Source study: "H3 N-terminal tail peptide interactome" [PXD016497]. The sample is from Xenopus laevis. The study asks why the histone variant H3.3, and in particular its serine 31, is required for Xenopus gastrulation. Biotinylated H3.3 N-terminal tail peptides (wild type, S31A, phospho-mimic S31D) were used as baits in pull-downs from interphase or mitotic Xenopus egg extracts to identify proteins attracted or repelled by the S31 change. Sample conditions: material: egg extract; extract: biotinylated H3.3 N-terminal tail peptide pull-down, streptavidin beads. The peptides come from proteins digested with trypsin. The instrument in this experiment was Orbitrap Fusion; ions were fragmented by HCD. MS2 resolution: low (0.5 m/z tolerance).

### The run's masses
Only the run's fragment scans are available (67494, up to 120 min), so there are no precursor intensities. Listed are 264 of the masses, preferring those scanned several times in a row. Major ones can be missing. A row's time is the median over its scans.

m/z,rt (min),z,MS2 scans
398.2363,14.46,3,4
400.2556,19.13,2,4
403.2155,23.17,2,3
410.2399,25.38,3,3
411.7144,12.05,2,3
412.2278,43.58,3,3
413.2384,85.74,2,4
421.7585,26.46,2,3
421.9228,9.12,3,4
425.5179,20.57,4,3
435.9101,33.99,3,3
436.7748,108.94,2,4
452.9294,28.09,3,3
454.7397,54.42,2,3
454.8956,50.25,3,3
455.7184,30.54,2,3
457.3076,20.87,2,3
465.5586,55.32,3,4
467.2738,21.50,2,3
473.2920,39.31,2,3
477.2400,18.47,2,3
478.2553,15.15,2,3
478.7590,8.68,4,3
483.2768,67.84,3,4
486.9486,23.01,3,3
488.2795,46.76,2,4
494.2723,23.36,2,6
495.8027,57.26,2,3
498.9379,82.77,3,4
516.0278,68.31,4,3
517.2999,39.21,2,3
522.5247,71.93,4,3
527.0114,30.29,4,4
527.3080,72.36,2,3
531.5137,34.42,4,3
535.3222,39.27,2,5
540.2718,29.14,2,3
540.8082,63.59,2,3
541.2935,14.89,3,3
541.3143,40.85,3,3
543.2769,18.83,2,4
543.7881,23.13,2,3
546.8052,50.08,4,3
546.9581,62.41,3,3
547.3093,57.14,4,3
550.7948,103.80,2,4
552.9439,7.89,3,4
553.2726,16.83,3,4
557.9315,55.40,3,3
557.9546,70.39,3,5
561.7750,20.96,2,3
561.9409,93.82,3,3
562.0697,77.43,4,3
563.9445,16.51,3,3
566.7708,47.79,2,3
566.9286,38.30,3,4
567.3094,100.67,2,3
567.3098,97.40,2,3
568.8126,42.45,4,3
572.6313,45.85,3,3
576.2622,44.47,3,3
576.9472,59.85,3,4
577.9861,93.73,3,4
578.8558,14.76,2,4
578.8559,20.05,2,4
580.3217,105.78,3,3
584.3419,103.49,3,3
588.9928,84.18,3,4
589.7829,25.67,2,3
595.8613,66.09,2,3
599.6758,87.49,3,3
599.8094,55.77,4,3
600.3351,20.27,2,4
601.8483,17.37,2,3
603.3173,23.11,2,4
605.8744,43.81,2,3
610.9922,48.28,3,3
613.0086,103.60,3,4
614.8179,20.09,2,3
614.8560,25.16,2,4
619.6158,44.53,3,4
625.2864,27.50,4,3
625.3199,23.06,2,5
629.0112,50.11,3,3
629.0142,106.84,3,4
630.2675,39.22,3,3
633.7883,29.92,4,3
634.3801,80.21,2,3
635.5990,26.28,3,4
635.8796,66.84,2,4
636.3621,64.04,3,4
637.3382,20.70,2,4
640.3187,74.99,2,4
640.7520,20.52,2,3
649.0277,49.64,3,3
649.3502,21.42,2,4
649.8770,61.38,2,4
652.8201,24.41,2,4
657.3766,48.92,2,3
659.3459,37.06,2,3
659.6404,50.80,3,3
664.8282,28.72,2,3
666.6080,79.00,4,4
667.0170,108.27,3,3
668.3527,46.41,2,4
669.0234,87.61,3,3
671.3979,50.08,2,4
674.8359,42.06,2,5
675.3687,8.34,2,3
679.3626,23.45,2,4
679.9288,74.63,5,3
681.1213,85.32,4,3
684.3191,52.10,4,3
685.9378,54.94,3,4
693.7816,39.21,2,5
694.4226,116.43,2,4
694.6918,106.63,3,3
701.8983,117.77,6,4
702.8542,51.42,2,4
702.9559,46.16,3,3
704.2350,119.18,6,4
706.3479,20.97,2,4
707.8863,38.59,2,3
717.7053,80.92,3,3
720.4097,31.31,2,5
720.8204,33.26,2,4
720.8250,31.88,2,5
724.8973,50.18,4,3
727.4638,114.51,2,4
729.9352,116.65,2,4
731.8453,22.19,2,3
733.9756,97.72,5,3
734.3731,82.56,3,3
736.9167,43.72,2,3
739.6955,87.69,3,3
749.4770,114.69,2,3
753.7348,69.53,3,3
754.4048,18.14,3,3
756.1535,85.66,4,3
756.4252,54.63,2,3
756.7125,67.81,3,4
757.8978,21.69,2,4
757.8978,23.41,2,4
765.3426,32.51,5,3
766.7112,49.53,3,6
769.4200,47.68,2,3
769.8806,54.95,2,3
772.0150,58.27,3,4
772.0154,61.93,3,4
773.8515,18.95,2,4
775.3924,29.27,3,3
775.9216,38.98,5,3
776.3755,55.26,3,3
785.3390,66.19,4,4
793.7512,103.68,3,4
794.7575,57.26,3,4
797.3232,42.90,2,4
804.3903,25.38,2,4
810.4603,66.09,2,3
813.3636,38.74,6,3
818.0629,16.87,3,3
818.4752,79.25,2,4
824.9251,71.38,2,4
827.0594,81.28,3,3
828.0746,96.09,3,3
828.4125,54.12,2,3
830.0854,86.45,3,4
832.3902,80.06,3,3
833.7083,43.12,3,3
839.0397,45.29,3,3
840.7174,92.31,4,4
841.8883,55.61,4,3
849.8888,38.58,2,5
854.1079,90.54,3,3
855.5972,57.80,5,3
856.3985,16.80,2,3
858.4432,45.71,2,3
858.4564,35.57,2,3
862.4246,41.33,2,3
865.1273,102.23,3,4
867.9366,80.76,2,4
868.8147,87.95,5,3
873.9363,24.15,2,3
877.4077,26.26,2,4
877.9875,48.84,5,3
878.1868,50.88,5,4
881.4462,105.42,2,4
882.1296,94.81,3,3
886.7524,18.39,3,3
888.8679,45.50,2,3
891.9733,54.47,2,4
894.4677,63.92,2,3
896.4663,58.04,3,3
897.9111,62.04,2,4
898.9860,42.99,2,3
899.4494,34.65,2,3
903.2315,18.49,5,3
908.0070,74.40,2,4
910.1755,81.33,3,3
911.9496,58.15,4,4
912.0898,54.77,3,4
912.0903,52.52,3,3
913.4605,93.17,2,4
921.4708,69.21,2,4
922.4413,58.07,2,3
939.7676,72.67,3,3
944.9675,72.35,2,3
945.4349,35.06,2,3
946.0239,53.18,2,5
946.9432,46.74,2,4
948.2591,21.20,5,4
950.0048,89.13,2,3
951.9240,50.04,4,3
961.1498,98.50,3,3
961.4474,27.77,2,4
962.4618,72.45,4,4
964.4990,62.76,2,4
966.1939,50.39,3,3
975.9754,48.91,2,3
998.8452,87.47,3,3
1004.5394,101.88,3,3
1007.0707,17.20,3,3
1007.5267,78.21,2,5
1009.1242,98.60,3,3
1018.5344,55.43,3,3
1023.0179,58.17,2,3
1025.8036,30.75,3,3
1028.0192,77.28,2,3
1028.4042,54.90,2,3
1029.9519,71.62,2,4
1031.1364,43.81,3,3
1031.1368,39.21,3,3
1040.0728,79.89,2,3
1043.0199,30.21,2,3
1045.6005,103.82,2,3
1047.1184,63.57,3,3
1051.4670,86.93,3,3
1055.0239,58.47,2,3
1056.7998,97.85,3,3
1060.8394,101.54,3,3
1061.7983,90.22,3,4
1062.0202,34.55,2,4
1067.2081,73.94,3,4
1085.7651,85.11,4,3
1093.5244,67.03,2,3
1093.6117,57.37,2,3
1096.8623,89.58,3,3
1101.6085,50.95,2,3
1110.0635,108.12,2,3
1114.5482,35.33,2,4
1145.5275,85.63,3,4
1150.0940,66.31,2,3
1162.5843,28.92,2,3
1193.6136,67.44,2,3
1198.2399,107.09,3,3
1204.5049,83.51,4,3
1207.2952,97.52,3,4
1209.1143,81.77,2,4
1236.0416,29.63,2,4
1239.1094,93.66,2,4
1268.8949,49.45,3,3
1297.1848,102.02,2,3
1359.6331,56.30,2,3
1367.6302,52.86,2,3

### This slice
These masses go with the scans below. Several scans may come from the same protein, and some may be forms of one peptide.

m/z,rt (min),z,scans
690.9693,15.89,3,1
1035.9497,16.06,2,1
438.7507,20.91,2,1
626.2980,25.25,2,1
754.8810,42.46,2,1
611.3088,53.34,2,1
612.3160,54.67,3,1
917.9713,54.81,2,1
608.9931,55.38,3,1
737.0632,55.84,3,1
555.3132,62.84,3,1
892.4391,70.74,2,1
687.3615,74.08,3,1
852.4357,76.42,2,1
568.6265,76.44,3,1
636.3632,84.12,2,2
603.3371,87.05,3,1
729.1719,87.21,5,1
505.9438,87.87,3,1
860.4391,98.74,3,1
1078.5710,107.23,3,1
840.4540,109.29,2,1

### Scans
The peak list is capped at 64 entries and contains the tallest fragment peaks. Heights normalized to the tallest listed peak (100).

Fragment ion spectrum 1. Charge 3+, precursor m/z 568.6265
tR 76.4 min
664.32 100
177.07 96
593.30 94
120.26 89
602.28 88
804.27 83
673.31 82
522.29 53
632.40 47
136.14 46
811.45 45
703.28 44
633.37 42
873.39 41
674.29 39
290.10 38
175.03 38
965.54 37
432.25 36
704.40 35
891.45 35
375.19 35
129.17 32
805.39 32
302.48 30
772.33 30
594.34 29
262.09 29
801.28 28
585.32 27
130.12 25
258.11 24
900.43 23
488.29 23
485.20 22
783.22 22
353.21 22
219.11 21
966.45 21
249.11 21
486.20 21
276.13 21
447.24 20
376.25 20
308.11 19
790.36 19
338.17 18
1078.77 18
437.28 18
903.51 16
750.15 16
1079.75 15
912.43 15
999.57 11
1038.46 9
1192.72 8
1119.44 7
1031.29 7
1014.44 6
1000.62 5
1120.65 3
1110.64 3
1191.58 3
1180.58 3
Peptide candidates: {"SGAAQGLSEVMAGLGVEK": "fairly confident"}
Source protein: EIF-2-alpha kinase activator GCN1-like (gcn1.S, A0A8J0UA78)
Peak annotations: 258.11 = y2-H2O | 276.13 = y2 | 375.19 = y3 | 432.25 = y4 | 585.32 = b7 | 602.28 = y6 | 673.31 = y7 | 674.29 = y7 13C | 801.28 = b9 | 804.27 = y8 | 805.39 = y8 13C | 900.43 = b10 | 903.51 = y9 | 1031.29 = b11 | 1119.44 = y11

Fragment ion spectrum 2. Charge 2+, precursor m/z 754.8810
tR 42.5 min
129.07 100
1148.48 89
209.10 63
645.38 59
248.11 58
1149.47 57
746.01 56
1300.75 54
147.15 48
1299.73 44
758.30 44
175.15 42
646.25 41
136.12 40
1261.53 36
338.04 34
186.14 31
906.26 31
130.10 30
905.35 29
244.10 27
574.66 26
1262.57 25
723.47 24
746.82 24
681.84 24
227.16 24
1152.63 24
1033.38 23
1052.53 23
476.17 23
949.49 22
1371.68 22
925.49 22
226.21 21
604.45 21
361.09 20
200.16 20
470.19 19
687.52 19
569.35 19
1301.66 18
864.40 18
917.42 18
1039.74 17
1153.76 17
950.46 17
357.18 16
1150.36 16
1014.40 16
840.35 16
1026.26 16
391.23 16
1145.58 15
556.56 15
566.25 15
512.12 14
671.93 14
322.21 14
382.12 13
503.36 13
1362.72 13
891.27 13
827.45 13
Peptide candidates: {"MRAGNDLFQDITK": "confident"}
Source protein: EIF-2-alpha kinase activator GCN1-like (gcn1.S, A0A8J0UA78)
Peak annotations: 129.07 = y1-H2O | 147.15 = y1 | 248.11 = y2 | 361.09 = y3 | 476.17 = y4 | 512.12 = b5-H2O | 681.84 = b12^2 | 746.01 = precursor-H2O^2 | 758.30 = b7 | 864.40 = y7 | 905.35 = b8 | 1033.38 = b9 | 1148.48 = b10 | 1149.47 = b10 13C | 1261.53 = b11 | 1262.57 = b11 13C | 1362.72 = b12

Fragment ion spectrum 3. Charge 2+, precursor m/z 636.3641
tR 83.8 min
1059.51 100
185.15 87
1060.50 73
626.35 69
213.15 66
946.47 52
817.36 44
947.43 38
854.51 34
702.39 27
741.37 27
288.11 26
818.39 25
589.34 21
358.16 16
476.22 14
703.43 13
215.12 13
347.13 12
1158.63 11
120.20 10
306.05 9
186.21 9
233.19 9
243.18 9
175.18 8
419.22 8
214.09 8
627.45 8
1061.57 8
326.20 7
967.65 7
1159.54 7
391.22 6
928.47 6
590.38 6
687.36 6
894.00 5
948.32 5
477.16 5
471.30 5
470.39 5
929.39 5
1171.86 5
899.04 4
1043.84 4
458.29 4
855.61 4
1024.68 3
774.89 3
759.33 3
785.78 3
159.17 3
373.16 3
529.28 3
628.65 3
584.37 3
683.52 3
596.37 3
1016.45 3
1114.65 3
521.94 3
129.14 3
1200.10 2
Peptide candidates: {"IVIEDLLEATR": "confident"}
Source protein: EIF-2-alpha kinase activator GCN1-like (gcn1.S, A0A8J0UA78)
Peak annotations: 175.18 = y1 | 185.15 = a2 | 213.15 = b2 | 326.20 = b3 | 347.13 = y3 | 458.29 = y4-H2O | 476.22 = y4 | 477.16 = y4 13C | 589.34 = y5 | 590.38 = y5 13C | 702.39 = y6 | 703.43 = y6 13C | 817.36 = y7 | 818.39 = y7 13C | 928.47 = y8-H2O | 946.47 = y8 | 947.43 = y8 13C | 1059.51 = y9 | 1060.50 = y9 13C | 1158.63 = y10 | 1159.54 = y10 13C

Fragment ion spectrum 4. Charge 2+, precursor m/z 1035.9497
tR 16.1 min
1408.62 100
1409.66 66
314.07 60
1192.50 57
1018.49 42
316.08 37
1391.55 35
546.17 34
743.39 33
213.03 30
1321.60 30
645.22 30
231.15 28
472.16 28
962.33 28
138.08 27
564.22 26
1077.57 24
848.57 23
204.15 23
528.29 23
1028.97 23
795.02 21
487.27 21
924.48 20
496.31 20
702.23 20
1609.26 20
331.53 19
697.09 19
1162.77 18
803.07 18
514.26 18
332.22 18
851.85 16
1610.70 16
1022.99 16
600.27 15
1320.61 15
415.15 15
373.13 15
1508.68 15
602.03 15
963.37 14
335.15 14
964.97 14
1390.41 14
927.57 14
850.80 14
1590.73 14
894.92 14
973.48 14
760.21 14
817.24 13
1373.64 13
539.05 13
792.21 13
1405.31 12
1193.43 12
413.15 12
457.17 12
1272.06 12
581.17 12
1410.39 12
Peptide candidates: {"MTTETVSEDDNFGTAHSTK": "confident"}
Source protein: EIF-2-alpha kinase activator GCN1-like (gcn1.S, A0A8J0UA78)
Peak annotations: 231.15 = y2-NH3 | 316.08 = b3-H2O | 335.15 = y3 | 472.16 = y4 | 546.17 = b5-H2O | 564.22 = b5 | 645.22 = b6-H2O | 848.57 = y8 | 962.33 = y9 | 963.37 = y9 13C | 1077.57 = y10 | 1192.50 = y11 | 1193.43 = y11 13C | 1321.60 = y12 | 1391.55 = y13-NH3 | 1408.62 = y13 | 1409.66 = y13 13C | 1590.73 = y15-H2O

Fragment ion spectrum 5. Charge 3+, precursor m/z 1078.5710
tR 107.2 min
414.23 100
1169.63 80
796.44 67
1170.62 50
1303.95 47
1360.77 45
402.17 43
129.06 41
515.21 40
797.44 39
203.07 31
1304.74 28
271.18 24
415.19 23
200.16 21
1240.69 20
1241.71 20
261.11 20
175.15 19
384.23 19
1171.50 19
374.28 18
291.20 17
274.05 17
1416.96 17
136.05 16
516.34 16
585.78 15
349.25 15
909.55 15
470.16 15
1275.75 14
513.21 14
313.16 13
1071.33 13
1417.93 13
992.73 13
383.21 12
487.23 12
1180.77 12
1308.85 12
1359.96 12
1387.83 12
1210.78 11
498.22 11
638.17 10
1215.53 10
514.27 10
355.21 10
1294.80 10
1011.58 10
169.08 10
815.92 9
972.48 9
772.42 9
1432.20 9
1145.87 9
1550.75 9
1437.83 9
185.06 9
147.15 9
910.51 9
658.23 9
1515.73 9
Peptide candidates: {"MAAQIIGNMYSLTDQKDLAPYLPSVVPGLK": "fairly confident"}
Source protein: EIF-2-alpha kinase activator GCN1-like (gcn1.S, A0A8J0UA78)
Peak annotations: 129.06 = y1-H2O | 136.05 = imm. Y | 147.15 = y1 | 185.06 = b2-H2O | 203.07 = b2 | 274.05 = b3 | 402.17 = b4 | 414.23 = y4 | 415.19 = y4 13C | 487.23 = a5 | 498.22 = b5-NH3 | 513.21 = y5 | 515.21 = b5 | 516.34 = b5 13C | 796.44 = y8 | 797.44 = y8 13C | 909.55 = y9 | 910.51 = y9 13C | 1071.33 = y20^2 | 1169.63 = y11 | 1170.62 = y11 13C | 1210.78 = b22-H2O^2 | 1240.69 = y12 | 1241.71 = y12 13C | 1294.80 = y24-H2O^2 | 1303.95 = y24^2 | 1416.96 = y26^2

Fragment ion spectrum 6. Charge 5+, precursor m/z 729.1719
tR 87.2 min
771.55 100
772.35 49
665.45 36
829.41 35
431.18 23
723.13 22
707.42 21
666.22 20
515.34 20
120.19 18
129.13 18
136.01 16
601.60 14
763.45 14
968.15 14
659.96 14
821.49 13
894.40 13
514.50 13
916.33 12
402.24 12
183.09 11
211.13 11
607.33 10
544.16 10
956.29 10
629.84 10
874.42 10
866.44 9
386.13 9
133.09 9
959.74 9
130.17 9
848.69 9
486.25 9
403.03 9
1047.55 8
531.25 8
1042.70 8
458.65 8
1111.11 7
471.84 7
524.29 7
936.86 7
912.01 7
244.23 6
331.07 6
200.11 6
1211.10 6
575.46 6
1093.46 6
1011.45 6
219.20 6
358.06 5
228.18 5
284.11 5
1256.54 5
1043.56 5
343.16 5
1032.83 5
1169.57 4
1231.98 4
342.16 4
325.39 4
Peptide candidates: {"MAQYLDGSQVKPLFQFFVPDALNDRNDEVRK selected as M+1": "confident"}
Source protein: EIF-2-alpha kinase activator GCN1-like (gcn1.S, A0A8J0UA78)
Peak annotations: 120.19 = imm. F | 129.13 = y1-H2O | 136.01 = imm. Y | 331.07 = b3 | 402.24 = y3 | 458.65 = y7^2 | 531.25 = y4 | 607.33 = b5 | 629.84 = y10^2 | 659.96 = b12^2 | 665.45 = y11^2 | 723.13 = y12^2 | 771.55 = y13^2 | 866.44 = b8 | 894.40 = y15^2 | 916.33 = y7 | 968.15 = y16^2 | 1093.46 = b10 | 1211.10 = y20^2

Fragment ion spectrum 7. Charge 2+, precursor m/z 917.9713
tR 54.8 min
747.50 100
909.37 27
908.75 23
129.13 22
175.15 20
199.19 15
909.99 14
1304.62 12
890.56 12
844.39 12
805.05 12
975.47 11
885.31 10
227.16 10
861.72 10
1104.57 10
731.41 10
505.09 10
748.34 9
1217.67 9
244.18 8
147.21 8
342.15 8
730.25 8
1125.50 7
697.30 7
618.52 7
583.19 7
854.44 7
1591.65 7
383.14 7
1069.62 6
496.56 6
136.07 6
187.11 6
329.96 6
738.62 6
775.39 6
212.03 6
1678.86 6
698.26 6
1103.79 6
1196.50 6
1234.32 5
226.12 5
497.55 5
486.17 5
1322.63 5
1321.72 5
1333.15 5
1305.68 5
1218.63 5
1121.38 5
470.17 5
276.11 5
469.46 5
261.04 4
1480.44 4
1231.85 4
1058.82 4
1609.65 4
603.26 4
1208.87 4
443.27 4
Peptide candidates: {"ILDTASLEMLNESSRR": "confident"}
Source protein: EIF-2-alpha kinase activator GCN1-like (gcn1.S, A0A8J0UA78)
Peak annotations: 175.15 = y1 | 199.19 = a2 | 227.16 = b2 | 342.15 = b3 | 443.27 = b4 | 505.09 = y4 | 583.19 = b6-H2O | 730.25 = y6-H2O | 731.41 = y6-NH3 | 747.50 = y13^2 | 748.34 = y6 | 805.05 = y14^2 | 844.39 = y7-NH3 | 861.72 = y15^2 | 908.75 = precursor-H2O^2 | 975.47 = y8-NH3 | 1069.62 = b10-H2O | 1104.57 = y9-NH3 | 1121.38 = y9 | 1217.67 = y10-NH3 | 1218.63 = y10-NH3 13C | 1304.62 = y11-NH3 | 1305.68 = y11-NH3 13C | 1321.72 = y11 | 1591.65 = y14-NH3

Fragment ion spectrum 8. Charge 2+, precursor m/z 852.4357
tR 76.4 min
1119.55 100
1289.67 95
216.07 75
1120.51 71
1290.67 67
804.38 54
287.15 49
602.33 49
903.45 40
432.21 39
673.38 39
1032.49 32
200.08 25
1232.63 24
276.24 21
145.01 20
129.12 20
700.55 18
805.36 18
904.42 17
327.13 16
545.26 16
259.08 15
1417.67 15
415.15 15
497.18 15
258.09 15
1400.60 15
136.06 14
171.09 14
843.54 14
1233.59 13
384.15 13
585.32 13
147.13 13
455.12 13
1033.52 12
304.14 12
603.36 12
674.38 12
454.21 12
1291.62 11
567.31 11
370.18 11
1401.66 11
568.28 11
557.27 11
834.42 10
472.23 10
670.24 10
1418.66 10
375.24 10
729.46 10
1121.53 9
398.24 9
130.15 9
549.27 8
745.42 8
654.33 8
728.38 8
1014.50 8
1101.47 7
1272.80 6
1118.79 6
Same neutral mass as scan 1, at another charge and at about the same time. Recurring here: that scan's y2, y3, y4, y6, y7, y8, y9 and y11.
Peptide candidates: {"SGAAQGLSEVMAGLGVEK": "confident"}
Source protein: EIF-2-alpha kinase activator GCN1-like (gcn1.S, A0A8J0UA78)
Peak annotations: 129.12 = y1-H2O | 145.01 = b2 | 147.13 = y1 | 216.07 = b3 | 258.09 = y2-H2O | 259.08 = a4 or y2-NH3 | 276.24 = y2 | 287.15 = b4 | 375.24 = y3 | 398.24 = b5-NH3 | 415.15 = b5 | 432.21 = y4 | 454.21 = b6-H2O | 455.12 = b6-NH3 | 472.23 = b6 | 545.26 = y5 | 557.27 = a7 | 567.31 = b7-H2O | 585.32 = b7 | 602.33 = y6 | 603.36 = y6 13C | 654.33 = b8-H2O | 673.38 = y7 | 674.38 = y7 13C | 804.38 = y8 | 805.36 = y8 13C | 843.54 = precursor-H2O^2 | 903.45 = y9 | 904.42 = y9 13C | 1032.49 = y10 | 1033.52 = y10 13C | 1101.47 = y11-H2O | 1119.55 = y11 | 1120.51 = y11 13C | 1232.63 = y12 | 1233.59 = y12 13C | 1289.67 = y13 | 1290.67 = y13 13C | 1417.67 = y14 | 1418.66 = y14 13C

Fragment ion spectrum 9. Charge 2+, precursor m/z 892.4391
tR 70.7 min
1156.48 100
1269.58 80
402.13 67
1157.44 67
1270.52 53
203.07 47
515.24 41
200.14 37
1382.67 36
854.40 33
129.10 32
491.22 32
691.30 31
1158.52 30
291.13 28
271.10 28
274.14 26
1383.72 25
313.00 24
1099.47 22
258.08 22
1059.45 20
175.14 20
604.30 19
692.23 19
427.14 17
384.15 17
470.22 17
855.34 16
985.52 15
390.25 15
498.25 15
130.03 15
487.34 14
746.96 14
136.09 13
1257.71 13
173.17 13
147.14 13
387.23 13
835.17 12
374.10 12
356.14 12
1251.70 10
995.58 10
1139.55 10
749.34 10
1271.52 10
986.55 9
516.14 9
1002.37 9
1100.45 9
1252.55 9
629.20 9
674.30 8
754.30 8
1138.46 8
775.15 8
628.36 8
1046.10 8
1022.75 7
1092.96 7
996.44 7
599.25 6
Compared with scan 5, this peptide measures about 1449.83 Da lighter. Shared peaks include that scan's b2, b3, b4, b5 and y1.
Peptide candidates: {"MAAQIIGNMYSLTDQK": "confident"}
Source protein: EIF-2-alpha kinase activator GCN1-like (gcn1.S, A0A8J0UA78)
Peak annotations: 129.10 = y1-H2O | 136.09 = imm. Y | 147.14 = y1 | 175.14 = a2 | 203.07 = b2 | 258.08 = y2-NH3 | 274.14 = b3 | 374.10 = a4 | 384.15 = b4-H2O | 390.25 = y3 | 402.13 = b4 | 487.34 = a5 | 491.22 = y4 | 498.25 = b5-NH3 | 515.24 = b5 | 516.14 = b5 13C | 604.30 = y5 | 628.36 = b6 | 674.30 = y6-NH3 | 691.30 = y6 | 746.96 = y13-H2O^2 | 854.40 = y7 | 855.34 = y7 13C | 985.52 = y8 | 986.55 = y8 13C | 1099.47 = y9 | 1100.45 = y9 13C | 1138.46 = y10-H2O | 1156.48 = y10 | 1157.44 = y10 13C | 1269.58 = y11 | 1270.52 = y11 13C | 1382.67 = y12 | 1383.72 = y12 13C

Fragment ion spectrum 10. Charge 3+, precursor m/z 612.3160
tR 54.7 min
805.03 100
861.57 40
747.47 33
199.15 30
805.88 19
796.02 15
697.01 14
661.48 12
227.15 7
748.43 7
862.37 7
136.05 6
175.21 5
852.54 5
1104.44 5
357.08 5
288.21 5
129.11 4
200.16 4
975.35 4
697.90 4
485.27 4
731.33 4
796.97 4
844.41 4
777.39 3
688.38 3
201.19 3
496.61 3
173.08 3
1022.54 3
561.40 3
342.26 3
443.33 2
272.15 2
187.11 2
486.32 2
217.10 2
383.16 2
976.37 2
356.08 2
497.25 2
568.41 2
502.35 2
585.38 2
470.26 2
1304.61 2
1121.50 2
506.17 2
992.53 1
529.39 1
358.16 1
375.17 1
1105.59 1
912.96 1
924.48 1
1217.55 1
Same neutral mass as scan 7, at another charge and at about the same time. Recurring here: that scan's b2, b3, b4, y1, y9, y13^2 and y14^2.
Peptide candidates: {"ILDTASLEMLNESSRR": "confident"}
Source protein: EIF-2-alpha kinase activator GCN1-like (gcn1.S, A0A8J0UA78)
Peak annotations: 175.21 = y1 | 199.15 = a2 | 227.15 = b2 | 342.26 = b3 | 443.33 = b4 | 561.40 = y9^2 | 661.48 = y11^2 | 697.01 = y12^2 | 731.33 = y6-NH3 | 747.47 = y13^2 | 796.02 = y14-H2O^2 | 805.03 = y14^2 | 844.41 = y7-NH3 | 852.54 = y15-H2O^2 | 861.57 = y7 or y15^2 | 992.53 = y8 | 1121.50 = y9

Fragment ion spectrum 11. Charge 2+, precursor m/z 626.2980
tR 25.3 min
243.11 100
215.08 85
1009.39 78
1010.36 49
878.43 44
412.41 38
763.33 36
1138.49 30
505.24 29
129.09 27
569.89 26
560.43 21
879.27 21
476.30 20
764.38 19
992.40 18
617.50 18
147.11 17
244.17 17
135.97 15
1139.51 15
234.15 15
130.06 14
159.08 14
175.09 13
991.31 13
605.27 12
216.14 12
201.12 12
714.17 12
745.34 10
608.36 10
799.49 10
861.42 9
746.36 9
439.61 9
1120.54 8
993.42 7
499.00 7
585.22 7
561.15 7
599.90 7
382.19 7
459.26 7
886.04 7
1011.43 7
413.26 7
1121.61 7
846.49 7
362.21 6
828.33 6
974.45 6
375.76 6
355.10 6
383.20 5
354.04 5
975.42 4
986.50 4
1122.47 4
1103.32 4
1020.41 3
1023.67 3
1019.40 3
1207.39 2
Peptide candidates: {"IEEM(ox)KENAGSK": "tentative", "EIEM(ox)KENAGSK": "doubtful"}
Peak annotations for the leading candidate: 129.09 = y1-H2O | 147.11 = y1 | 215.08 = a2 | 234.15 = y2 | 243.11 = b2 | 354.04 = b3-H2O | 355.10 = b3-NH3 | 362.21 = y4 | 459.26 = y5-NH3 | 476.30 = y5 | 505.24 = y9^2 | 569.89 = y10^2 | 605.27 = y6 | 617.50 = precursor-H2O^2 | 992.40 = y9-NH3 | 993.42 = y9-NH3 13C | 1009.39 = y9 | 1010.36 = y9 13C | 1120.54 = y10-H2O | 1121.61 = y10-H2O 13C | 1138.49 = y10 | 1139.51 = y10 13C

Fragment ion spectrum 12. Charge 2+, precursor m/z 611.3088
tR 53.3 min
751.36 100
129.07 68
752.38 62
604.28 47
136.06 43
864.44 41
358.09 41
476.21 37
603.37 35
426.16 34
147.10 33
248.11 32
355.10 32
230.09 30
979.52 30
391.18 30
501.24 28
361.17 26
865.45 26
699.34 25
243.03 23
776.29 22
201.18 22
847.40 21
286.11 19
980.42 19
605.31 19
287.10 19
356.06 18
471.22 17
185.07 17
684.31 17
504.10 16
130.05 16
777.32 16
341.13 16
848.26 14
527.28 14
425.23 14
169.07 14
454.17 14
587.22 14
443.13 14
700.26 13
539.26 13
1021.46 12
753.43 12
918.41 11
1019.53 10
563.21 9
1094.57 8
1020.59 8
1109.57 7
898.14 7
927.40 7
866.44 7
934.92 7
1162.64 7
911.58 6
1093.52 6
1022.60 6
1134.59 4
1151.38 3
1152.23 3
Compared with scan 2, the neutral mass is about 287.14 Da lighter. Shared peaks include scan 2's y1, y2, y3, y4 and y7. Shifted by that mass: scan 2's b7 to 471.22 (b5 here).
Peptide candidates: {"AGNDLFQDITK": "confident"}
Source protein: EIF-2-alpha kinase activator GCN1-like (gcn1.S, A0A8J0UA78)
Peak annotations: 129.07 = b2 or y1-H2O | 147.10 = y1 | 230.09 = y2-H2O | 243.03 = b3 | 248.11 = y2 | 341.13 = b4-NH3 | 358.09 = b4 | 361.17 = y3 | 454.17 = b5-NH3 | 471.22 = b5 | 476.21 = y4 | 587.22 = y5-NH3 | 604.28 = y5 | 605.31 = y5 13C | 751.36 = y6 | 752.38 = y6 13C | 847.40 = y7-NH3 | 848.26 = y7-NH3 13C | 864.44 = y7 | 865.45 = y7 13C | 979.52 = y8 | 980.42 = y8 13C | 1093.52 = y9

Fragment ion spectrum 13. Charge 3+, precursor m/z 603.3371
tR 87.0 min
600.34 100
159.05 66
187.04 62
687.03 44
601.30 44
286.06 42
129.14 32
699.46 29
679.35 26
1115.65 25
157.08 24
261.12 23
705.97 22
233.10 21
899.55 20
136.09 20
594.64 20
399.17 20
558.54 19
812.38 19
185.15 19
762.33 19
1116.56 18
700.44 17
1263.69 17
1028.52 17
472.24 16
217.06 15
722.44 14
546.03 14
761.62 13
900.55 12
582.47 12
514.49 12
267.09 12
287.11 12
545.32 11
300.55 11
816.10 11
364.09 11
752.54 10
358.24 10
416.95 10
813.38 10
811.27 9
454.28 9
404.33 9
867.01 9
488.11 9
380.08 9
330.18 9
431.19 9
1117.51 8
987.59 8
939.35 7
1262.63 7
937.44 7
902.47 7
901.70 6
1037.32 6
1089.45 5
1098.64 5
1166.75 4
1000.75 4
Peptide candidates: {"DAVLFFSESLVPTVRK": "confident"}
Source protein: EIF-2-alpha kinase activator GCN1-like (gcn1.S, A0A8J0UA78)
Peak annotations: 129.14 = y1-H2O | 159.05 = a2 | 187.04 = b2 | 286.06 = b3 | 300.55 = y8^3 or y5^2 | 399.17 = b4 | 558.54 = y10^2 | 600.34 = y5 | 601.30 = y5 13C | 699.46 = y6 | 700.44 = y6 13C | 762.33 = b7-H2O or y13^2 | 812.38 = y7 | 813.38 = y7 13C | 899.55 = y8 | 900.55 = y8 13C | 1028.52 = y9 | 1098.64 = y10-NH3 | 1115.65 = y10 | 1116.56 = y10 13C | 1262.63 = y11

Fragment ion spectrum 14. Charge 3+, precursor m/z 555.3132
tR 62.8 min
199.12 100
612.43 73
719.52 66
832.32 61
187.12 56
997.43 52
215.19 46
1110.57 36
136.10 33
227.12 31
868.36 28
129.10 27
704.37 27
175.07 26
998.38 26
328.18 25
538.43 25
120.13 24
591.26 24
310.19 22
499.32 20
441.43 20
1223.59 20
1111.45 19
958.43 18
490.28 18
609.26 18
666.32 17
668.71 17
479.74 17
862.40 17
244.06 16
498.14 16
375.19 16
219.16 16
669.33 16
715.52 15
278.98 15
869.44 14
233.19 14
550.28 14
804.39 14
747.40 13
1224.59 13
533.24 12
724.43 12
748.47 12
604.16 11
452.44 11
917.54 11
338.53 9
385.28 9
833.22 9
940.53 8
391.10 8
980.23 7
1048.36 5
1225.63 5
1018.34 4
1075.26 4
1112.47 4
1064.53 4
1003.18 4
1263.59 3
Peptide candidates: {"LLTLLLESDKYAER": "confident"}
Source protein: EIF-2-alpha kinase activator GCN1-like (gcn1.S, A0A8J0UA78)
Peak annotations: 136.10 = imm. Y | 175.07 = y1 | 199.12 = a2 | 227.12 = b2 | 310.19 = b3-H2O | 328.18 = b3 | 375.19 = y3 | 391.10 = y6^2 | 499.32 = y8^2 | 612.43 = y10^2 | 666.32 = y5 | 668.71 = y11^2 | 719.52 = y12^2 | 868.36 = y7 | 869.44 = y7 13C | 997.43 = y8 | 998.38 = y8 13C | 1110.57 = y9 | 1111.45 = y9 13C | 1223.59 = y10 | 1224.59 = y10 13C

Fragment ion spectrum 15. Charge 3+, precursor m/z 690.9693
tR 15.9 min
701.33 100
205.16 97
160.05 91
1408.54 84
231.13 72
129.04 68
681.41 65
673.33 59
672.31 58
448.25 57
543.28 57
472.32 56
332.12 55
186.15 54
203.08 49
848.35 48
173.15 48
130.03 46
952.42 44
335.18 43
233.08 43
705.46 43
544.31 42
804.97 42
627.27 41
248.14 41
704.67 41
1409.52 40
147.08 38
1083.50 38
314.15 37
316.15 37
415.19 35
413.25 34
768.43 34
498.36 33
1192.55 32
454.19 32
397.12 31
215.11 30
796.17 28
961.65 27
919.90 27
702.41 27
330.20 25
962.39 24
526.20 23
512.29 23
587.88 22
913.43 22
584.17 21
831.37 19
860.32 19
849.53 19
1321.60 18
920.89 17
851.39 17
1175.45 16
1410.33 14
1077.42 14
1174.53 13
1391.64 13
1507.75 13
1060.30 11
The same neutral mass as scan 4, at another charge and at about the same time. The peaks in common include that scan's y3, y4, y8, y9, y10, y11, y12 and y13.
Peptide candidates: {"MTTETVSEDDNFGTAHSTK": "confident"}
Source protein: EIF-2-alpha kinase activator GCN1-like (gcn1.S, A0A8J0UA78)
Peak annotations: 129.04 = y1-H2O | 147.08 = y1 | 205.16 = a2 | 215.11 = b2-H2O | 233.08 = b2 | 248.14 = y2 | 316.15 = b3-H2O | 335.18 = y3 | 472.32 = y4 | 526.20 = y5-NH3 | 543.28 = y5 | 587.88 = y11-H2O^2 | 701.33 = y7 | 702.41 = y7 13C | 704.67 = y13^2 | 804.97 = y15^2 | 831.37 = y8-NH3 | 848.35 = y8 | 849.53 = y8 13C | 851.39 = a8 | 919.90 = y17^2 | 961.65 = y18-H2O^2 | 962.39 = y9 | 1077.42 = y10 | 1174.53 = y11-H2O | 1175.45 = y11-NH3 | 1192.55 = y11 | 1321.60 = y12 | 1391.64 = y13-NH3 | 1408.54 = y13 | 1409.52 = y13 13C | 1507.75 = y14

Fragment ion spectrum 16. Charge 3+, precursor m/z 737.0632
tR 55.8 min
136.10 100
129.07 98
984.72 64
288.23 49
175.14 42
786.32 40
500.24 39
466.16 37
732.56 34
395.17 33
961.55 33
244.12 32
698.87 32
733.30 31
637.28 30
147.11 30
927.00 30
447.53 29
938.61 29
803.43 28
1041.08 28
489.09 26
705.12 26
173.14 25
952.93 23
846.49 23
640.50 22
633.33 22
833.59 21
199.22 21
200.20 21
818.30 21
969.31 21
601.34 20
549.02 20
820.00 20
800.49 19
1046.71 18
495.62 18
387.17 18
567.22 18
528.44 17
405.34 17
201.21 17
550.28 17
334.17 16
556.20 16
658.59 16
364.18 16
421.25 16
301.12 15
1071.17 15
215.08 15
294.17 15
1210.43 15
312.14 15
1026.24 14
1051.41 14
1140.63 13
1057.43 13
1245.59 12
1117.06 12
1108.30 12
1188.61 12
Peptide candidates: {"KLDAGSQLMLIDDLHRDIR": "confident"}
Source protein: EIF-2-alpha kinase activator GCN1-like (gcn1.S, A0A8J0UA78)
Peak annotations: 175.14 = y1 | 288.23 = y2 | 405.34 = y6^2 | 633.33 = y10^2 | 698.87 = y11^2 | 927.00 = y16^2 | 961.55 = b17^2 | 984.72 = y17^2 | 1041.08 = y18^2 | 1057.43 = b10

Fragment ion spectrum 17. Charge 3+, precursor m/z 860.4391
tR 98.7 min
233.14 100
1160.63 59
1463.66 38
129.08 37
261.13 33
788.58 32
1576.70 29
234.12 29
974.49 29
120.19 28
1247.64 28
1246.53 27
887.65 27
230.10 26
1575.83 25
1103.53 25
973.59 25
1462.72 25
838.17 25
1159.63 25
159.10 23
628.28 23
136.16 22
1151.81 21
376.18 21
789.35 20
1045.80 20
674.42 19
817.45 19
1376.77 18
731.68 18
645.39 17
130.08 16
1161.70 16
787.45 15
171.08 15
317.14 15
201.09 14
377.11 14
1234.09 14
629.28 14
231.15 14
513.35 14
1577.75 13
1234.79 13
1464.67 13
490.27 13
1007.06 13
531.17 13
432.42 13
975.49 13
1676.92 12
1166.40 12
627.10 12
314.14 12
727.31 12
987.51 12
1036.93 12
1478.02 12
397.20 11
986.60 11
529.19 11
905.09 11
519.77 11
Peptide candidates: {"LFNDSNDVVLSESWDALNAITKK": "confident"}
Source protein: EIF-2-alpha kinase activator GCN1-like (gcn1.S, A0A8J0UA78)
Peak annotations: 120.19 = imm. F | 129.08 = y1-H2O | 159.10 = imm. W | 233.14 = a2 | 261.13 = b2 | 376.18 = y3 | 490.27 = b4 | 674.42 = y6 | 787.45 = y7 | 788.58 = y14^2 | 838.17 = y15^2 | 887.65 = y16^2 | 973.59 = y9 | 987.51 = b9-NH3 | 1045.80 = y19^2 or b19^2 | 1103.53 = y20^2 | 1159.63 = y10 | 1234.09 = y22^2 | 1246.53 = y11 | 1462.72 = y13 | 1575.83 = y14 | 1576.70 = y14 13C

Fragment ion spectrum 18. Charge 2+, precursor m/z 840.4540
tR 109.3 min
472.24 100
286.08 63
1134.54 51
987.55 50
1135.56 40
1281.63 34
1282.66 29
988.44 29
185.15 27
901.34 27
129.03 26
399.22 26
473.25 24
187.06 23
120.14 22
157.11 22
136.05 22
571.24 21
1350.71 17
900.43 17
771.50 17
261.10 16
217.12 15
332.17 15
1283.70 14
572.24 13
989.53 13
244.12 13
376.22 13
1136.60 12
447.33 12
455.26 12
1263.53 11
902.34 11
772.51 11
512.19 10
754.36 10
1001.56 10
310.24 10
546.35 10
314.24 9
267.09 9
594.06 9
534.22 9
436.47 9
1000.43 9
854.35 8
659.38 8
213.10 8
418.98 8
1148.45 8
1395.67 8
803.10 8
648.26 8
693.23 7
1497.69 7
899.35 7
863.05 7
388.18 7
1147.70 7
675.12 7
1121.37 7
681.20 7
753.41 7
Against scan 13, this peptide measures about 128.10 Da lighter. Shared peaks include that scan's b2, b3 and b4. Moved by the same mass: scan 13's y5 to 472.24 (y4 here), y6 to 571.24 (y5 here), y8 to 771.50 (y7 here), y9 to 900.43 (y8 here), y10 to 987.55 (y9 here).
Peptide candidates: {"DAVLFFSESLVPTVR": "confident"}
Source protein: EIF-2-alpha kinase activator GCN1-like (gcn1.S, A0A8J0UA78)
Peak annotations: 120.14 = imm. F | 157.11 = y1-H2O | 187.06 = b2 | 286.08 = b3 | 399.22 = b4 | 455.26 = y4-NH3 | 472.24 = y4 | 473.25 = y4 13C | 546.35 = b5 | 571.24 = y5 | 693.23 = b6 | 753.41 = y7-H2O | 754.36 = y7-NH3 | 771.50 = y7 | 772.51 = y7 13C | 900.43 = y8 | 987.55 = y9 | 988.44 = y9 13C | 1134.54 = y10 | 1135.56 = y10 13C | 1263.53 = y11-H2O | 1281.63 = y11 | 1282.66 = y11 13C

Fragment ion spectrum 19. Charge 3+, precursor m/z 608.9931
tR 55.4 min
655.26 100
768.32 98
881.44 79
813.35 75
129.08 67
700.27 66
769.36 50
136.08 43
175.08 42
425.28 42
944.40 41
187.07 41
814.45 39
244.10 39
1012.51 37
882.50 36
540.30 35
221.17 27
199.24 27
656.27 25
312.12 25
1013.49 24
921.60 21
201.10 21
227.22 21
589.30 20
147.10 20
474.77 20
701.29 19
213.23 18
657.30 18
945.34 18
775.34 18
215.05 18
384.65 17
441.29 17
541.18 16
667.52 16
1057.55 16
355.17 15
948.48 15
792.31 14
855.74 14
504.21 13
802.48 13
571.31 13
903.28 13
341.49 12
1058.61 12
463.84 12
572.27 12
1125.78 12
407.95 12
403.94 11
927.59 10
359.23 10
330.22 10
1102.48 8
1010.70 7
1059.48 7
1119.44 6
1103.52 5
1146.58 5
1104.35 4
Compared with scan 16, this peptide measures about 384.21 Da lighter. Recurring here: that scan's b10 and y1. Moved by the same mass, divided by the ion's charge: scan 16's y6^2 to 213.23 (y3^2 here), y10^2 to 441.29 (y7^2 here), y17^2 to 792.31 (y14^2 here).
Peptide candidates: {"KLDAGSQLMLIDDLHR": "confident"}
Source protein: EIF-2-alpha kinase activator GCN1-like (gcn1.S, A0A8J0UA78)
Peak annotations: 175.08 = y1 | 213.23 = y3^2 | 215.05 = b4^2 | 312.12 = y2 | 384.65 = y6^2 | 425.28 = y3 | 441.29 = y7^2 | 463.84 = b9-H2O^2 | 540.30 = y4 | 541.18 = y4 13C | 655.26 = y5 | 656.27 = y5 13C | 700.27 = b7 | 701.29 = b7 13C | 768.32 = y6 | 769.36 = y6 13C | 792.31 = y14^2 | 813.35 = b8 | 814.45 = b8 13C | 881.44 = y7 | 882.50 = y7 13C | 944.40 = b9 | 945.34 = b9 13C | 1012.51 = y8 | 1013.49 = y8 13C | 1057.55 = b10 | 1058.61 = b10 13C

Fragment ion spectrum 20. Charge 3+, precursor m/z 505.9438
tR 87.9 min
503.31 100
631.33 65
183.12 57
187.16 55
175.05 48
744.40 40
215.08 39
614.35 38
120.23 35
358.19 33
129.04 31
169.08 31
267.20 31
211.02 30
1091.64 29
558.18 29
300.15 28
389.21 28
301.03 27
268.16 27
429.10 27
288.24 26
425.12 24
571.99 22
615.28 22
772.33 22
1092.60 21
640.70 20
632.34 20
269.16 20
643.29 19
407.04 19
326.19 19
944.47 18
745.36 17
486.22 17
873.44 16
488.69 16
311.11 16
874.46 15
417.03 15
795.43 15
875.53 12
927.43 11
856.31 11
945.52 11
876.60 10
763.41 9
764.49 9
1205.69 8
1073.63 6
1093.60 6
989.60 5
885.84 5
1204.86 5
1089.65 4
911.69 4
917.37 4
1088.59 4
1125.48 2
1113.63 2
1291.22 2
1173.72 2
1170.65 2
Peptide candidates: {"VDPLFAELQNTIR": "confident"}
Source protein: EIF-2-alpha kinase activator GCN1-like (gcn1.S, A0A8J0UA78)
Peak annotations: 120.23 = imm. F | 175.05 = y1 | 187.16 = a2 | 215.08 = b2 | 288.24 = y2 | 389.21 = y3 | 425.12 = b4 | 486.22 = y4-NH3 | 503.31 = y4 | 631.33 = y5 | 632.34 = y5 13C | 643.29 = b6 | 744.40 = y6 | 745.36 = y6 13C | 772.33 = b7 | 873.44 = y7 | 927.43 = y8-NH3 | 944.47 = y8 | 945.52 = y8 13C | 1073.63 = y9-H2O | 1091.64 = y9 | 1092.60 = y9 13C

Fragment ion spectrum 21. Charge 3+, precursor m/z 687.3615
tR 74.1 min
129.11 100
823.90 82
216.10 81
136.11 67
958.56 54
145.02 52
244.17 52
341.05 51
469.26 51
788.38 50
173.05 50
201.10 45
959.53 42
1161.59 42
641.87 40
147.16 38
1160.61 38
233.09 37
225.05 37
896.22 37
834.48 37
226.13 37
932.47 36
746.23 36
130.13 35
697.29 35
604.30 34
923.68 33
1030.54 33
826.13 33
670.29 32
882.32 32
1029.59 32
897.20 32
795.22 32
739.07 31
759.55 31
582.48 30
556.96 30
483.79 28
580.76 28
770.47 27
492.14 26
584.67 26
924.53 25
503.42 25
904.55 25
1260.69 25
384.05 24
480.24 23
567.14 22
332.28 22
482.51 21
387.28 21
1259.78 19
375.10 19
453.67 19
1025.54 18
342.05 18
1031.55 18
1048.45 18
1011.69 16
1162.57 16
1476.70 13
Compared with scan 1, the neutral mass is about 356.20 Da heavier. Shifted by that mass: scan 1's y4 to 788.38 (y7 here), y6 to 958.56 (y9 here), y7 to 1029.59 (y10 here), y8 to 1160.61 (y11 here), y9 to 1259.78 (y12 here).
Peptide candidates: {"SGAAQGLSEVMAGLGVEKLDK": "confident"}
Source protein: EIF-2-alpha kinase activator GCN1-like (gcn1.S, A0A8J0UA78)
Peak annotations: 129.11 = y1-H2O | 145.02 = b2 | 147.16 = y1 | 216.10 = b3 | 375.10 = y3 | 480.24 = y9^2 | 503.42 = y4 | 580.76 = y11^2 or b13^2 | 770.47 = y7-H2O or b17-H2O^2 | 788.38 = y7 | 795.22 = y15^2 | 823.90 = y16^2 | 958.56 = y9 | 1029.59 = y10 | 1160.61 = y11 | 1259.78 = y12

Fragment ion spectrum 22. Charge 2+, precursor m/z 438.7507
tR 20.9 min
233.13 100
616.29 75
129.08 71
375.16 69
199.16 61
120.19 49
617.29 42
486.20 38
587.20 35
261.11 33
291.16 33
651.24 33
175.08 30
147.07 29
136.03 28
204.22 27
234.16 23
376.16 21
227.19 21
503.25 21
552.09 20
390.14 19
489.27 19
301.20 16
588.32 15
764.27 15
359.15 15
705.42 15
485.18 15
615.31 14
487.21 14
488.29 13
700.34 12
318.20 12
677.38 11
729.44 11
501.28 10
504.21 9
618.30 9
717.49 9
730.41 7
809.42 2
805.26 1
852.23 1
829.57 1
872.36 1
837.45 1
Peptide candidates: {"FIIQGGGGK": "confident"}
Source protein: EIF-2-alpha kinase activator GCN1-like (gcn1.S, A0A8J0UA78)
Peak annotations: 129.08 = y1-H2O | 147.07 = y1 | 204.22 = y2 | 233.13 = a2 | 261.11 = y3 or b2 | 318.20 = y4 | 375.16 = y5 | 376.16 = y5 13C | 485.18 = b4-NH3 or y6-H2O | 486.20 = y6-NH3 | 487.21 = y6-NH3 13C | 503.25 = y6 | 504.21 = y6 13C | 616.29 = y7 | 729.44 = y8

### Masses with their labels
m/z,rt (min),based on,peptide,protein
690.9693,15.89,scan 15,MTTETVSEDDNFGTAHSTK,gcn1.S
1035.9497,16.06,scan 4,MTTETVSEDDNFGTAHSTK,gcn1.S
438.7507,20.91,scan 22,FIIQGGGGK,gcn1.S
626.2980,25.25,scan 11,IEEM(ox)KENAGSK (only a guess),-
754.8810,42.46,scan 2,MRAGNDLFQDITK,gcn1.S
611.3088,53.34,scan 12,AGNDLFQDITK,gcn1.S
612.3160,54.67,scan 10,ILDTASLEMLNESSRR,gcn1.S
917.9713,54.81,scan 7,ILDTASLEMLNESSRR,gcn1.S
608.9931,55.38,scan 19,KLDAGSQLMLIDDLHR,gcn1.S
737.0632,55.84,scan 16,KLDAGSQLMLIDDLHRDIR,gcn1.S
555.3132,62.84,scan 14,LLTLLLESDKYAER,gcn1.S
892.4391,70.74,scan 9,MAAQIIGNMYSLTDQK,gcn1.S
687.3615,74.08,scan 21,SGAAQGLSEVMAGLGVEKLDK,gcn1.S
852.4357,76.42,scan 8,SGAAQGLSEVMAGLGVEK,gcn1.S
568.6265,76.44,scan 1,SGAAQGLSEVMAGLGVEK,gcn1.S
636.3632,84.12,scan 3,IVIEDLLEATR,gcn1.S
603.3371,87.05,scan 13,DAVLFFSESLVPTVRK,gcn1.S
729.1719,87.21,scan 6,MAQYLDGSQVKPLFQFFVPDALNDRNDEVRK selected as M+1,gcn1.S
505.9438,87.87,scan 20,VDPLFAELQNTIR,gcn1.S
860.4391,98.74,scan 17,LFNDSNDVVLSESWDALNAITKK,gcn1.S
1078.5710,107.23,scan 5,MAAQIIGNMYSLTDQKDLAPYLPSVVPGLK,gcn1.S
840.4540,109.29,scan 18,DAVLFFSESLVPTVR,gcn1.S

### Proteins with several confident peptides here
- Scans 1, 2, 3, 4, 5, 6, 7, 8, 9, 10, 12, 13, 14, 15, 16, 17, 18, 19, 20, 21 and 22: 18 peptides of EIF-2-alpha kinase activator GCN1-like (gcn1.S, A0A8J0UA78). These scans cover residues 1241-1271, 1378-1391, 1631-1660, 1711-1731, 1850-1868, 1994-2009, 2148-2158, 2197-2237, 2378-2390, 2407-2415 and 2619-2647 of its 2668 residues.